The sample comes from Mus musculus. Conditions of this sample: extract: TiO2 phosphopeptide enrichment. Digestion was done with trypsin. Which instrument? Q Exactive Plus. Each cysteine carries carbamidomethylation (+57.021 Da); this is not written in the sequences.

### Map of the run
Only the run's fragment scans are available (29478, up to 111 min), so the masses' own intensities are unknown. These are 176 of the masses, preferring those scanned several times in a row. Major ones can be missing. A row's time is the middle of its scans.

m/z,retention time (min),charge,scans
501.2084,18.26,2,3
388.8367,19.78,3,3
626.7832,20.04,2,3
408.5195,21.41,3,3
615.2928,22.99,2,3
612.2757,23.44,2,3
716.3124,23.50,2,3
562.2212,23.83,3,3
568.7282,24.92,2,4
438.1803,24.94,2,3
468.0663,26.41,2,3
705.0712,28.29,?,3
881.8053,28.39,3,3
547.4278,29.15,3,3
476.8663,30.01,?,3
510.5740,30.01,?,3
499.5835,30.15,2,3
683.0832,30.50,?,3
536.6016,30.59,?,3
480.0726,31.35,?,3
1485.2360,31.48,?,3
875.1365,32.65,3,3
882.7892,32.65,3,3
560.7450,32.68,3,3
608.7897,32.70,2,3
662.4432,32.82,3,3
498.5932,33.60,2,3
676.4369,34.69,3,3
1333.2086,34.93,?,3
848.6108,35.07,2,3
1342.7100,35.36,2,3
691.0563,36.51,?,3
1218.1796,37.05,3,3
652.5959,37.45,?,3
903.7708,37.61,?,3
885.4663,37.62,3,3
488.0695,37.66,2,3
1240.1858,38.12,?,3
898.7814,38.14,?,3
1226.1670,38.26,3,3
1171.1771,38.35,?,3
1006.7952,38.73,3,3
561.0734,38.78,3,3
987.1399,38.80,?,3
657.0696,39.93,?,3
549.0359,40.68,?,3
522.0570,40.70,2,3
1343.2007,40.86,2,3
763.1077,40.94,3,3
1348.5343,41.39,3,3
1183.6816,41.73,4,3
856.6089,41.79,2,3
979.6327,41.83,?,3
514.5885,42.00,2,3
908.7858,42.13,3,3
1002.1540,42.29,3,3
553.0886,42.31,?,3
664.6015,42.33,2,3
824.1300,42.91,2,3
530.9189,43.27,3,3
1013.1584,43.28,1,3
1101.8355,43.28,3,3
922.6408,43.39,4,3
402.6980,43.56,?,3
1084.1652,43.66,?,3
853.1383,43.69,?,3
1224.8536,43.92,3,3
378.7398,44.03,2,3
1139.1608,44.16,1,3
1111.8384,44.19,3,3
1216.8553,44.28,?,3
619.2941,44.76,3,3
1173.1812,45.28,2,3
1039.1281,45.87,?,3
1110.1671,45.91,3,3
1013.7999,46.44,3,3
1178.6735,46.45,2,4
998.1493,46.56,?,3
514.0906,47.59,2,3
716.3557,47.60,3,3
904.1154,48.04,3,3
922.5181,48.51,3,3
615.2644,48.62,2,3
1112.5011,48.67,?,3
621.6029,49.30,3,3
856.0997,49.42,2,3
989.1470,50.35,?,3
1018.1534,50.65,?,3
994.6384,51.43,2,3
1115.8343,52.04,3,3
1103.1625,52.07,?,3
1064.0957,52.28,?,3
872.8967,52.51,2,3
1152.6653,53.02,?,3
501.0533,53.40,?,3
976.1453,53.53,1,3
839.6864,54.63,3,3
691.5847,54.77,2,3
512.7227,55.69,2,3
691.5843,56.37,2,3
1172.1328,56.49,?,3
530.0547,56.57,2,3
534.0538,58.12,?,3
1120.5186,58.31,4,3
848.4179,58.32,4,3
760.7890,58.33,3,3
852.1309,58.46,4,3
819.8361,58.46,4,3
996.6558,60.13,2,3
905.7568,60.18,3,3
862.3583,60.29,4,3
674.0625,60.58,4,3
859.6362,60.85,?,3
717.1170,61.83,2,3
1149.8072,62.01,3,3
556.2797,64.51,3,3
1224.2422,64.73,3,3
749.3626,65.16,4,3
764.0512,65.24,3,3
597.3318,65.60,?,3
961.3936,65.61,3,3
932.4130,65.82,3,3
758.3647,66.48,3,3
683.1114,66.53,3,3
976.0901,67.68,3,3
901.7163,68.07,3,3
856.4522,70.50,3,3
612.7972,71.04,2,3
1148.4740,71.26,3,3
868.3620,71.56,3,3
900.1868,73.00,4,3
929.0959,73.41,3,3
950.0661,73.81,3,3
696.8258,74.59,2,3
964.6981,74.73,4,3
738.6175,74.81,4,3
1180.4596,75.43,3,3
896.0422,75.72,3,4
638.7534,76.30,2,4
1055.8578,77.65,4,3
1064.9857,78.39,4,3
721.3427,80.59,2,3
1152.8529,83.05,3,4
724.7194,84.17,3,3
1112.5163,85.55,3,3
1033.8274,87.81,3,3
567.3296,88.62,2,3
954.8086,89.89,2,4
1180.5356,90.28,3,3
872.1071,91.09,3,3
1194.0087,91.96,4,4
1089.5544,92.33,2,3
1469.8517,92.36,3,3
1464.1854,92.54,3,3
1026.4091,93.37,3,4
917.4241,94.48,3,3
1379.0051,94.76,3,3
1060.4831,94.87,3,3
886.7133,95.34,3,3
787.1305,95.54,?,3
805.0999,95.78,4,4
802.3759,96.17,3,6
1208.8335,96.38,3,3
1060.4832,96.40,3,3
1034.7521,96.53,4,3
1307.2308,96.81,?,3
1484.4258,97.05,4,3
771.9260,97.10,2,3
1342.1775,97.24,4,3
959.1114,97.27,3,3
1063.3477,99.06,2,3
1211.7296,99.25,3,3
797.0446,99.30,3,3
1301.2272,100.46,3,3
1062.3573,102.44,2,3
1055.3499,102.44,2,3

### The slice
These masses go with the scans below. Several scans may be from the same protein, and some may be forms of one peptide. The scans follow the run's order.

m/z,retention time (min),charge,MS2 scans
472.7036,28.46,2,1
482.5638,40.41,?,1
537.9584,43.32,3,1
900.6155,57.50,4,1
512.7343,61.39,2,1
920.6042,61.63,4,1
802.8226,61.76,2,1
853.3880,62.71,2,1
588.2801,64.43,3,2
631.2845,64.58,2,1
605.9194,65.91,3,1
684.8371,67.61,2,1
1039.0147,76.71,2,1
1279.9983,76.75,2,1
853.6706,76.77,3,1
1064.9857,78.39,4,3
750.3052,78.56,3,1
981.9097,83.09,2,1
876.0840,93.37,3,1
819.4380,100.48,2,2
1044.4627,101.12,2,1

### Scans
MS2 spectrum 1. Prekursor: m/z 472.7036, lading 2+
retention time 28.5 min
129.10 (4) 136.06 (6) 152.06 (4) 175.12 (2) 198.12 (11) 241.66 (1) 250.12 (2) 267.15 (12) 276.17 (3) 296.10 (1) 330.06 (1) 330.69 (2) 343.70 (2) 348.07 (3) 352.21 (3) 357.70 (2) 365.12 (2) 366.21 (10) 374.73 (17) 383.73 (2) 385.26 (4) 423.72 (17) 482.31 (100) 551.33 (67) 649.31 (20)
Interpreted peaks: 175.12 (y1); 198.12 (b2-98); 241.66 (y4^2); 276.17 (y5-98^2); 296.10 (b2); 365.12 (b3-98); 385.26 (y3); 423.72 (precursor-98^2); 482.31 (y4); 551.33 (y5-98); 649.31 (y5)
Candidate peptides:
1. S[Phospho]KS[Phospho]PPLR, probability 99%
Source protein: Serine/threonine-protein kinase PRP4 homolog (Prp4k, Q61136)

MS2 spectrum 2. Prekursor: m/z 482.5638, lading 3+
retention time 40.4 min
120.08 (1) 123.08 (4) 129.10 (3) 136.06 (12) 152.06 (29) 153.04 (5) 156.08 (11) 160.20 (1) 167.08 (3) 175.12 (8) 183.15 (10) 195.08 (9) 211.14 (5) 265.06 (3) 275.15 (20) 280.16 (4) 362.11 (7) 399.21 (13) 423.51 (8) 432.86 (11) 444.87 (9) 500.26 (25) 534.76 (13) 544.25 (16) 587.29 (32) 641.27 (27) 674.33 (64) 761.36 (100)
Interpreted peaks: 175.12 (y1); 183.15 (a2); 211.14 (b2); 265.06 (int(PS[Phospho])); 362.11 (int(PPS[Phospho])); 399.21 (y3); 500.26 (y4); 587.29 (y5); 674.33 (y6); 761.36 (y7)
Candidate peptides:
1. LPPS[Phospho]PLSSSTSHR, probability 99%
Source protein: Zinc finger CCCH-type antiviral protein 1 (Zc3hav1, Q3UPF5)

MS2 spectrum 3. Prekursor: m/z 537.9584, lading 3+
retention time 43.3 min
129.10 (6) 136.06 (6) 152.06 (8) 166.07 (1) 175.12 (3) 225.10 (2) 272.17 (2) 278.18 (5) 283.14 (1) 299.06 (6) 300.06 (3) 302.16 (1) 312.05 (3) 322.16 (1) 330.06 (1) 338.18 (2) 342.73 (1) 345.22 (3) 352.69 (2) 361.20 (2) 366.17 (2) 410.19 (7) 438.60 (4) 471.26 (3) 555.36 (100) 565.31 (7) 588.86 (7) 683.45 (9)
Interpreted peaks: 175.12 (y1); 225.10 (int(SH)); 278.18 (y5^2); 338.18 (b3); 345.22 (y3); 366.17 (int(HEV)); 471.26 (y12^3); 555.36 (y5); 588.86 (y11-98^2); 683.45 (y6)
Candidate peptides:
1. ISHEVS[Phospho]PVKPIAVR, probability 90%
Source protein: DISP complex protein LRCH3 (Lrch3, Q8BVU0)

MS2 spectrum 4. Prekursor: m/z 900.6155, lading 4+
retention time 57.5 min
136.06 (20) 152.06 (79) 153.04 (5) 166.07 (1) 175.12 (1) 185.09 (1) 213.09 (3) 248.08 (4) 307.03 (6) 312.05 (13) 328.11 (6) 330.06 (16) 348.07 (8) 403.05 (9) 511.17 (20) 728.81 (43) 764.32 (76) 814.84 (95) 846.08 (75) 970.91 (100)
Interpreted peaks: 175.12 (y1); 185.09 (a2); 213.09 (b2); 328.11 (b3); 511.17 (b5-18); 728.81 (y13^2); 764.32 (y14^2); 814.84 (y15^2); 970.91 (y18-98^2)
Candidate peptides:
1. DPDSNPYSLLDNTES[Phospho]DQTADTDASESHHSTNR, probability 35%
2. DPDS[Phospho]NPYSLLDNTESDQTADTDASESHHSTNR, probability 15%
3. DPDSNPYS[Phospho]LLDNTESDQTADTDASESHHSTNR, probability 5%
The site of the modification is ambiguous.
Source protein: RNA-binding protein FXR1 (Fxr1, Q61584), if the peptide is right

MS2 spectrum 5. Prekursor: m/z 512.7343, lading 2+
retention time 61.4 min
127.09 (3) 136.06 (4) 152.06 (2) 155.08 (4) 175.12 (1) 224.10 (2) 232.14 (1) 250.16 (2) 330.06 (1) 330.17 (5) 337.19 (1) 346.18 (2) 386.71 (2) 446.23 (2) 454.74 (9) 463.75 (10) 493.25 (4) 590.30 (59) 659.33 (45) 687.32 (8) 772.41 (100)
Interpreted peaks: 127.09 (a2); 155.08 (b2); 175.12 (y1); 232.14 (y2); 250.16 (b3-18); 330.17 (y6-98^2); 337.19 (b4-98); 346.18 (y3); 386.71 (y7-98^2); 463.75 (precursor-98^2); 493.25 (y4); 590.30 (y5); 659.33 (y6-98); 772.41 (y7-98)
Candidate peptides:
1. GPLS[Phospho]PFNGR, probability 99%
Source protein: Pleckstrin homology domain-containing family G member 3 (Plekhg3, Q4VAC9)

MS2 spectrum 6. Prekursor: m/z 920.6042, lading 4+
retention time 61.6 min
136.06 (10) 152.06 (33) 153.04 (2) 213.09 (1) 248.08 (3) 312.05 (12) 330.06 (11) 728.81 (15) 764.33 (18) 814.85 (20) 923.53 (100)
Interpreted peaks: 213.09 (b2); 728.81 (y13^2); 764.33 (y14^2); 814.85 (y15^2)
Candidate peptides:
1. DPDS[Phospho]NPYSLLDNTES[Phospho]DQTADTDASESHHSTNR, probability 10%
2. DPDSNPYS[Phospho]LLDNTES[Phospho]DQTADTDASESHHSTNR, probability 10%
3. DPDS[Phospho]NPYS[Phospho]LLDNTESDQTADTDASESHHSTNR, probability 10%
4. DPDS[Phospho]NPYSLLDNT[Phospho]ESDQTADTDASESHHSTNR, probability 5%
The site of the modification is ambiguous.
Source protein: RNA-binding protein FXR1 (Fxr1, Q61584), if the peptide is right

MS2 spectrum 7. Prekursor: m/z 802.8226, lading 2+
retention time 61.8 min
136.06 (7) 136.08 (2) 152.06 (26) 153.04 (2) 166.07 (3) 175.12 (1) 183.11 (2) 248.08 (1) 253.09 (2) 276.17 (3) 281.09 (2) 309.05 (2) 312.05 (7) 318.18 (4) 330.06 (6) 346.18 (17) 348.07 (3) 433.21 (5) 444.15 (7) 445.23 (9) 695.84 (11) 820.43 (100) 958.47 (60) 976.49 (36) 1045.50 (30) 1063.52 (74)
Interpreted peaks: 136.08 (Y immonium); 175.12 (y1); 183.11 (b2-98); 253.09 (a2); 276.17 (y2); 281.09 (b2); 346.18 (b3-98); 433.21 (b4-98); 444.15 (b3); 445.23 (y9-98^2); 820.43 (y8); 976.49 (y10-98); 1063.52 (y11-98)
Candidate peptides:
1. S[Phospho]LYSSS[Phospho]PGGAYVTR, probability 98%
Source protein: Vimentin (Vim, P20152)

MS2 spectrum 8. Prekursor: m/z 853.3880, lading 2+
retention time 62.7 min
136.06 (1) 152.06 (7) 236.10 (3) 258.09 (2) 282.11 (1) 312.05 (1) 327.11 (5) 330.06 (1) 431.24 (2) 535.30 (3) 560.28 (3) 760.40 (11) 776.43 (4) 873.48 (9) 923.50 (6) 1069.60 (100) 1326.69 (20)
Interpreted peaks: 258.09 (int(PC)); 282.11 (b3-98); 431.24 (y3); 535.30 (y9^2); 560.28 (y4); 760.40 (y6); 873.48 (y7); 1069.60 (y9); 1326.69 (y11)
Candidate peptides:
1. DPS[Phospho]PCPVITVEHFK, probability 90%
Source protein: AP2 associated kinase 1 (Aak1, A0A571BDM4)

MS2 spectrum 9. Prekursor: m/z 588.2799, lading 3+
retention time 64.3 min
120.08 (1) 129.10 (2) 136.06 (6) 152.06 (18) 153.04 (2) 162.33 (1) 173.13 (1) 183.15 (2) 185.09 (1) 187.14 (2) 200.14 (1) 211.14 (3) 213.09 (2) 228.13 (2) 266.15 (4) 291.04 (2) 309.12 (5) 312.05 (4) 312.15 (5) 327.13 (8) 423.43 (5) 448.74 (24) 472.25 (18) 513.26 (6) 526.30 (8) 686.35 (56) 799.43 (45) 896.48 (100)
Interpreted peaks: 129.10 (y1-18); 183.15 (int(LP-28)); 200.14 (int(NL-28)); 211.14 (int(LP)); 213.09 (b2-98); 228.13 (int(NL)); 327.13 (b3-98); 448.74 (y8^2); 472.25 (y4); 686.35 (y6); 799.43 (y7); 896.48 (y8)
Candidate peptides:
1. ET[Phospho]NLESLPLVDTHSK, probability 45%
2. ETNLES[Phospho]LPLVDTHSK, probability 40%
The site of the modification is ambiguous.
Source protein: Vimentin (Vim, P20152)

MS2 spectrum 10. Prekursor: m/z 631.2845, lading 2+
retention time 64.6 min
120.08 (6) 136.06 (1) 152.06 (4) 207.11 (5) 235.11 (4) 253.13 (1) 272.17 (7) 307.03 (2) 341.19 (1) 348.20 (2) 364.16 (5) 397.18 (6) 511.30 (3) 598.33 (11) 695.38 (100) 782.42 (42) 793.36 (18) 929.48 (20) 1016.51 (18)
Interpreted peaks: 120.08 (F immonium); 207.11 (a2); 235.11 (b2); 272.17 (y2); 341.19 (y3-98); 348.20 (y7-98^2); 364.16 (b3-18); 397.18 (y7^2); 511.30 (y5-98); 598.33 (y6-98); 695.38 (y7-98); 782.42 (y8-98); 793.36 (y7); 929.48 (y9-98); 1016.51 (y10-98)
Candidate peptides:
1. FSFSPSAVS[Phospho]PR, probability 95%
Source protein: Pleckstrin homology domain-containing family G member 3 (Plekhg3, Q4VAC9)

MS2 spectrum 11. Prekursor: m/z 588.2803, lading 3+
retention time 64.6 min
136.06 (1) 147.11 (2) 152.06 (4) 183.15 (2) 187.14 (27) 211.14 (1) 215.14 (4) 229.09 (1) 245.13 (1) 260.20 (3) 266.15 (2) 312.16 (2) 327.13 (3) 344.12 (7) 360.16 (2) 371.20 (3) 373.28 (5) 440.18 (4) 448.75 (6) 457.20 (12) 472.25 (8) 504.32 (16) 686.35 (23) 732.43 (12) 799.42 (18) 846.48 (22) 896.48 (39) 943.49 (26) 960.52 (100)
Interpreted peaks: 147.11 (y1); 327.13 (b3-18); 371.20 (y3); 448.75 (y8^2); 472.25 (y4); 686.35 (y6); 799.42 (y7); 896.48 (y8)
Candidate peptides:
1. ETNLES[Phospho]LPLVDTHSK, probability 45%
2. ET[Phospho]NLESLPLVDTHSK, probability 45%
The site of the modification is ambiguous.
Source protein: Vimentin (Vim, P20152)

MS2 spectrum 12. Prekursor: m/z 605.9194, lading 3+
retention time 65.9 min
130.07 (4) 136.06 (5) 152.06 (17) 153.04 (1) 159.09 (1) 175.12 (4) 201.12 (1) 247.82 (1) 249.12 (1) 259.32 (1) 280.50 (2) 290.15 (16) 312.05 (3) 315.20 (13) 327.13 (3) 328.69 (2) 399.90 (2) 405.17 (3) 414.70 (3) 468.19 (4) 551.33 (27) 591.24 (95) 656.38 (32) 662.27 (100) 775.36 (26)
Interpreted peaks: 159.09 (W immonium); 175.12 (y1); 201.12 (int(SL)); 290.15 (y2); 327.13 (b5^2); 405.17 (y3); 591.24 (y5); 662.27 (y6); 775.36 (y7)
Candidate peptides:
1. KDELS[Phospho]DWSLAGEDDR, probability 75%
2. KDELSDWS[Phospho]LAGEDDR, probability 20%
The site of the modification is ambiguous.
Source protein: RNA-binding protein FXR1 (Fxr1, Q61584)

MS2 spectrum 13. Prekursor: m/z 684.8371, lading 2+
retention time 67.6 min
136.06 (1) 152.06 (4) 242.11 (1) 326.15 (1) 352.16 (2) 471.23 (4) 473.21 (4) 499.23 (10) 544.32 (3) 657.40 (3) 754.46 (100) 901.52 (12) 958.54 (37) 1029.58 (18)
Interpreted peaks: 242.11 (b3-98); 544.32 (y5); 657.40 (y6); 754.46 (y7); 901.52 (y8); 958.54 (y9); 1029.58 (y10)
Candidate peptides:
1. TS[Phospho]AAGFPLVAAQR, probability 65%
2. T[Phospho]SAAGFPLVAAQR, probability 35%
The site of the modification is ambiguous.
Source protein: Zinc finger CCCH-type antiviral protein 1 (Zc3hav1, Q3UPF5)

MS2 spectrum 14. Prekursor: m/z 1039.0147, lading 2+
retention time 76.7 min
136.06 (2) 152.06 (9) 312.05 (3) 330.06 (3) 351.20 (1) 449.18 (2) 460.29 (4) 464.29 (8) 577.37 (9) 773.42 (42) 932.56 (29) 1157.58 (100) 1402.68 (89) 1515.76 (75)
Interpreted peaks: 351.20 (b4-98); 449.18 (b4); 460.29 (y4); 464.29 (b5-98); 577.37 (b6-98); 773.42 (y7); 1157.58 (y11); 1402.68 (y14); 1515.76 (y15)
Candidate peptides:
1. AS[Phospho]PLLLSSAPATDPTDAITR, probability 90%
Source protein: DISP complex protein LRCH3 (Lrch3, Q8BVU0)

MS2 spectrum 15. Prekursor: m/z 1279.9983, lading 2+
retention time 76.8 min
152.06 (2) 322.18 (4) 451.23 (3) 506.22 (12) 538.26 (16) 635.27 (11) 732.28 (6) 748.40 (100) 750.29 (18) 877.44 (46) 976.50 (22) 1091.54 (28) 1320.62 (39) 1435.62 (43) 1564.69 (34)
Interpreted peaks: 322.18 (y2); 451.23 (y3); 538.26 (y4); 748.40 (y6); 877.44 (y7); 976.50 (y8); 1091.54 (y9); 1320.62 (y11); 1435.62 (y12); 1564.69 (y13)
Candidate peptides:
1. EPLS[Phospho]DEDEEDNDDVEPISEFR, probability 99%
Source protein: Methylosome subunit pICln (Clns1a, Q923F1)

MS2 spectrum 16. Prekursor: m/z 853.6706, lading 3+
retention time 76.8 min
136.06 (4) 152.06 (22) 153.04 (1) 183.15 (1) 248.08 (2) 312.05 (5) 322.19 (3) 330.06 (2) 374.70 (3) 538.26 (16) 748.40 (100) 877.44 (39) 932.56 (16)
Same neutral mass as scan 15, at another charge and at about the same time. Recurring here: that scan's y2, y4, y6 and y7.
Interpreted peaks: 322.19 (y2); 374.70 (y6^2); 538.26 (y4); 748.40 (y6); 877.44 (y7)
Candidate peptides:
1. EPLS[Phospho]DEDEEDNDDVEPISEFR, probability 60%
Source protein: Methylosome subunit pICln (Clns1a, Q923F1), if the peptide is right

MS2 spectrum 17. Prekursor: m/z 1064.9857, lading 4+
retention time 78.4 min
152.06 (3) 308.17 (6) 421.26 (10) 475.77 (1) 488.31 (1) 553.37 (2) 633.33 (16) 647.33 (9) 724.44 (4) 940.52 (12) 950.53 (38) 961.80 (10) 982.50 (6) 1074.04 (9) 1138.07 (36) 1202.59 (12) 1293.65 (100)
Interpreted peaks: no ion series assigned
Candidate peptides: unassigned

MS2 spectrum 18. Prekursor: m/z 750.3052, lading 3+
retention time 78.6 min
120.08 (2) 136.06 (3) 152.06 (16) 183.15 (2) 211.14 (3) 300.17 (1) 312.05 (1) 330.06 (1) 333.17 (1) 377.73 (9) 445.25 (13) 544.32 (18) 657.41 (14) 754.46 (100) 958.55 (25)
Interpreted peaks: 120.08 (F immonium); 183.15 (int(PL-28)); 211.14 (int(PL)); 377.73 (y7^2); 445.25 (y4); 544.32 (y5); 657.41 (y6); 754.46 (y7); 958.55 (y9)
Candidate peptides:
1. S[Phospho]DSSTS[Phospho]RTS[Phospho]AAGFPLVAAQR, probability 5%
2. S[Phospho]DSS[Phospho]TSRTS[Phospho]AAGFPLVAAQR, probability 5%
3. S[Phospho]DS[Phospho]STSRTS[Phospho]AAGFPLVAAQR, probability 5%
4. S[Phospho]DSS[Phospho]TS[Phospho]RTSAAGFPLVAAQR, probability 5%
The site of the modification is ambiguous.
Source protein: Zinc finger CCCH-type antiviral protein 1 (Zc3hav1, Q3UPF5), if the peptide is right

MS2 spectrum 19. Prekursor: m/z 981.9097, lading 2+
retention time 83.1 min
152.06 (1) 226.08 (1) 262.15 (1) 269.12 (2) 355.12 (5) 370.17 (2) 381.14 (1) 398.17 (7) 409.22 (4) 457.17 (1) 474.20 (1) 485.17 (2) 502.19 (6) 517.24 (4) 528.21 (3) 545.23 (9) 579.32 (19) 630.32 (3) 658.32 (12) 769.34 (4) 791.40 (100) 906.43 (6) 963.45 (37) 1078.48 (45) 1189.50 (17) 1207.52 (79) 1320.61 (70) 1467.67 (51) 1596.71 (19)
Interpreted peaks: 262.15 (y2); 269.12 (b3-98); 398.17 (b4-98); 409.22 (y3); 545.23 (b5-98); 579.32 (y5); 658.32 (b6-98); 791.40 (y7); 906.43 (y8); 963.45 (y9); 1078.48 (y10); 1189.50 (y11-18); 1207.52 (y11); 1320.61 (y12); 1467.67 (y13); 1596.71 (y14)
Candidate peptides:
1. AS[Phospho]QEFLEDGDPDGLFSR, probability 99%
Source protein: Zinc finger CCCH-type antiviral protein 1 (Zc3hav1, Q3UPF5)

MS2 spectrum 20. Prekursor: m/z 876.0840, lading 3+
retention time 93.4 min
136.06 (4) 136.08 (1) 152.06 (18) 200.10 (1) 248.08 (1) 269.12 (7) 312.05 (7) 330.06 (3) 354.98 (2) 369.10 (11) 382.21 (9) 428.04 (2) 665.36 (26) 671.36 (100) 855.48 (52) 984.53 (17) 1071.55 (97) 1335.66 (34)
Interpreted peaks: 136.08 (Y immonium); 200.10 (b2); 269.12 (b3-98); 382.21 (b4-98); 665.36 (b7-98); 671.36 (y5); 855.48 (y7); 984.53 (y8); 1071.55 (y9); 1335.66 (y11)
Candidate peptides:
1. AQS[Phospho]LPSVPLSCATYSEALPNWVR, probability 55%
2. AQSLPS[Phospho]VPLSCATYSEALPNWVR, probability 25%
3. AQSLPSVPLS[Phospho]CATYSEALPNWVR, probability 10%
The site of the modification is ambiguous.
Source protein: Patatin-like phospholipase domain-containing protein 2 (Pnpla2, Q8BJ56)

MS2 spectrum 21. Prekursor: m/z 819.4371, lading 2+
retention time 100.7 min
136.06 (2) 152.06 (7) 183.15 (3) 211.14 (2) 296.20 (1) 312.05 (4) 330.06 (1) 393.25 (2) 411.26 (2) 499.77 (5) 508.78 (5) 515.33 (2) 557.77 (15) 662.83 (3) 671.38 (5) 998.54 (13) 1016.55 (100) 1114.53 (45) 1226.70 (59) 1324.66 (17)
Interpreted peaks: 183.15 (int(LP-28)); 211.14 (int(LP)); 296.20 (b3-18); 393.25 (b4-18); 411.26 (b4); 508.78 (y9-98^2); 515.33 (y4); 557.77 (y9^2); 662.83 (y11^2); 671.38 (y6-98); 1016.55 (y9-98); 1114.53 (y9); 1226.70 (y11-98); 1324.66 (y11)
Candidate peptides:
1. ISLPLPTFS[Phospho]SLNLR, probability 45%
2. ISLPLPTFSS[Phospho]LNLR, probability 40%
3. ISLPLPT[Phospho]FSSLNLR, probability 5%
The site of the modification is ambiguous.
Source protein: Vimentin (Vim, P20152)

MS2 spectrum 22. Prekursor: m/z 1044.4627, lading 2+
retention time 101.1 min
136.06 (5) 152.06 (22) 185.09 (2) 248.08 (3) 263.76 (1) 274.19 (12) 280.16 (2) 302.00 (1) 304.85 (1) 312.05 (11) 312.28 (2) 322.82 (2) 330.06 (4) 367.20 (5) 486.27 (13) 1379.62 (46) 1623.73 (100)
Interpreted peaks: 185.09 (b2); 274.19 (y2); 280.16 (b3-18); 367.20 (b4-98); 486.27 (y4); 1379.62 (y11); 1623.73 (y13)
Candidate peptides:
1. SPLS[Phospho]PFDTETFNWPDVR, probability 65%
2. S[Phospho]PLSPFDTETFNWPDVR, probability 25%
The site of the modification is ambiguous.
Source protein: Pleckstrin homology domain-containing family G member 3 (Plekhg3, Q4VAC9)

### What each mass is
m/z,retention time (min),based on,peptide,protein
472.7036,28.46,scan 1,S[Phospho]KS[Phospho]PPLR,Prp4k
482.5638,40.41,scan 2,LPPS[Phospho]PLSSSTSHR,Zc3hav1
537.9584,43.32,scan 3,ISHEVS[Phospho]PVKPIAVR,Lrch3
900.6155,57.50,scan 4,DPDSNPYSLLDNTES[Phospho]DQTADTDASESHHSTNR (only a guess),"Fxr1, if the peptide is right"
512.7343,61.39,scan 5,GPLS[Phospho]PFNGR,Plekhg3
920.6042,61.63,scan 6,DPDS[Phospho]NPYSLLDNTES[Phospho]DQTADTDASESHHSTNR (only a guess),"Fxr1, if the peptide is right"
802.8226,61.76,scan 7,S[Phospho]LYSSS[Phospho]PGGAYVTR,Vim
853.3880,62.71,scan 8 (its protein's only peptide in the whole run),DPS[Phospho]PCPVITVEHFK,Aak1 (rests on one peptide)
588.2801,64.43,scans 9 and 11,ET[Phospho]NLESLPLVDTHSK (site uncertain),Vim
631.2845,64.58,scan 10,FSFSPSAVS[Phospho]PR,Plekhg3
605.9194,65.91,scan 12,KDELS[Phospho]DWSLAGEDDR (site uncertain),Fxr1
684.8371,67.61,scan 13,TS[Phospho]AAGFPLVAAQR (site uncertain),Zc3hav1
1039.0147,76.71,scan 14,AS[Phospho]PLLLSSAPATDPTDAITR,Lrch3
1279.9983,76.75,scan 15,EPLS[Phospho]DEDEEDNDDVEPISEFR,Clns1a
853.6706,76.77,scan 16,EPLS[Phospho]DEDEEDNDDVEPISEFR (uncertain),"Clns1a, if the peptide is right"
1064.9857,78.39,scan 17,not assigned,-
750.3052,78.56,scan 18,S[Phospho]DSSTS[Phospho]RTS[Phospho]AAGFPLVAAQR (only a guess),"Zc3hav1, if the peptide is right"
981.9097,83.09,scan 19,AS[Phospho]QEFLEDGDPDGLFSR,Zc3hav1
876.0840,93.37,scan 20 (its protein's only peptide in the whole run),AQS[Phospho]LPSVPLSCATYSEALPNWVR (site uncertain),Pnpla2 (rests on one peptide)
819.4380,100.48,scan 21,ISLPLPTFS[Phospho]SLNLR (site uncertain),Vim
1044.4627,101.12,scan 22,SPLS[Phospho]PFDTETFNWPDVR (site uncertain),Plekhg3

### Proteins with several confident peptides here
- Scans 2, 13 and 19: 3 peptides of Zinc finger CCCH-type antiviral protein 1 (Zc3hav1, Q3UPF5). These scans cover residues 323-339, 349-361 and 535-547 of its 946 residues. Scan 18 may belong here too.
- Scans 3 and 14: 2 peptides of DISP complex protein LRCH3 (Lrch3, Q8BVU0). These scans cover residues 414-427 and 624-643 of its 778 residues.
- Scans 5, 10 and 22: 3 peptides of Pleckstrin homology domain-containing family G member 3 (Plekhg3, Q4VAC9). These scans cover residues 73-81, 1133-1143 and 1155-1171 of its 1341 residues.
- Scans 7, 9, 11 and 21: 3 peptides of Vimentin (Vim, P20152). These scans cover residues 51-64 and 411-439 of its 466 residues.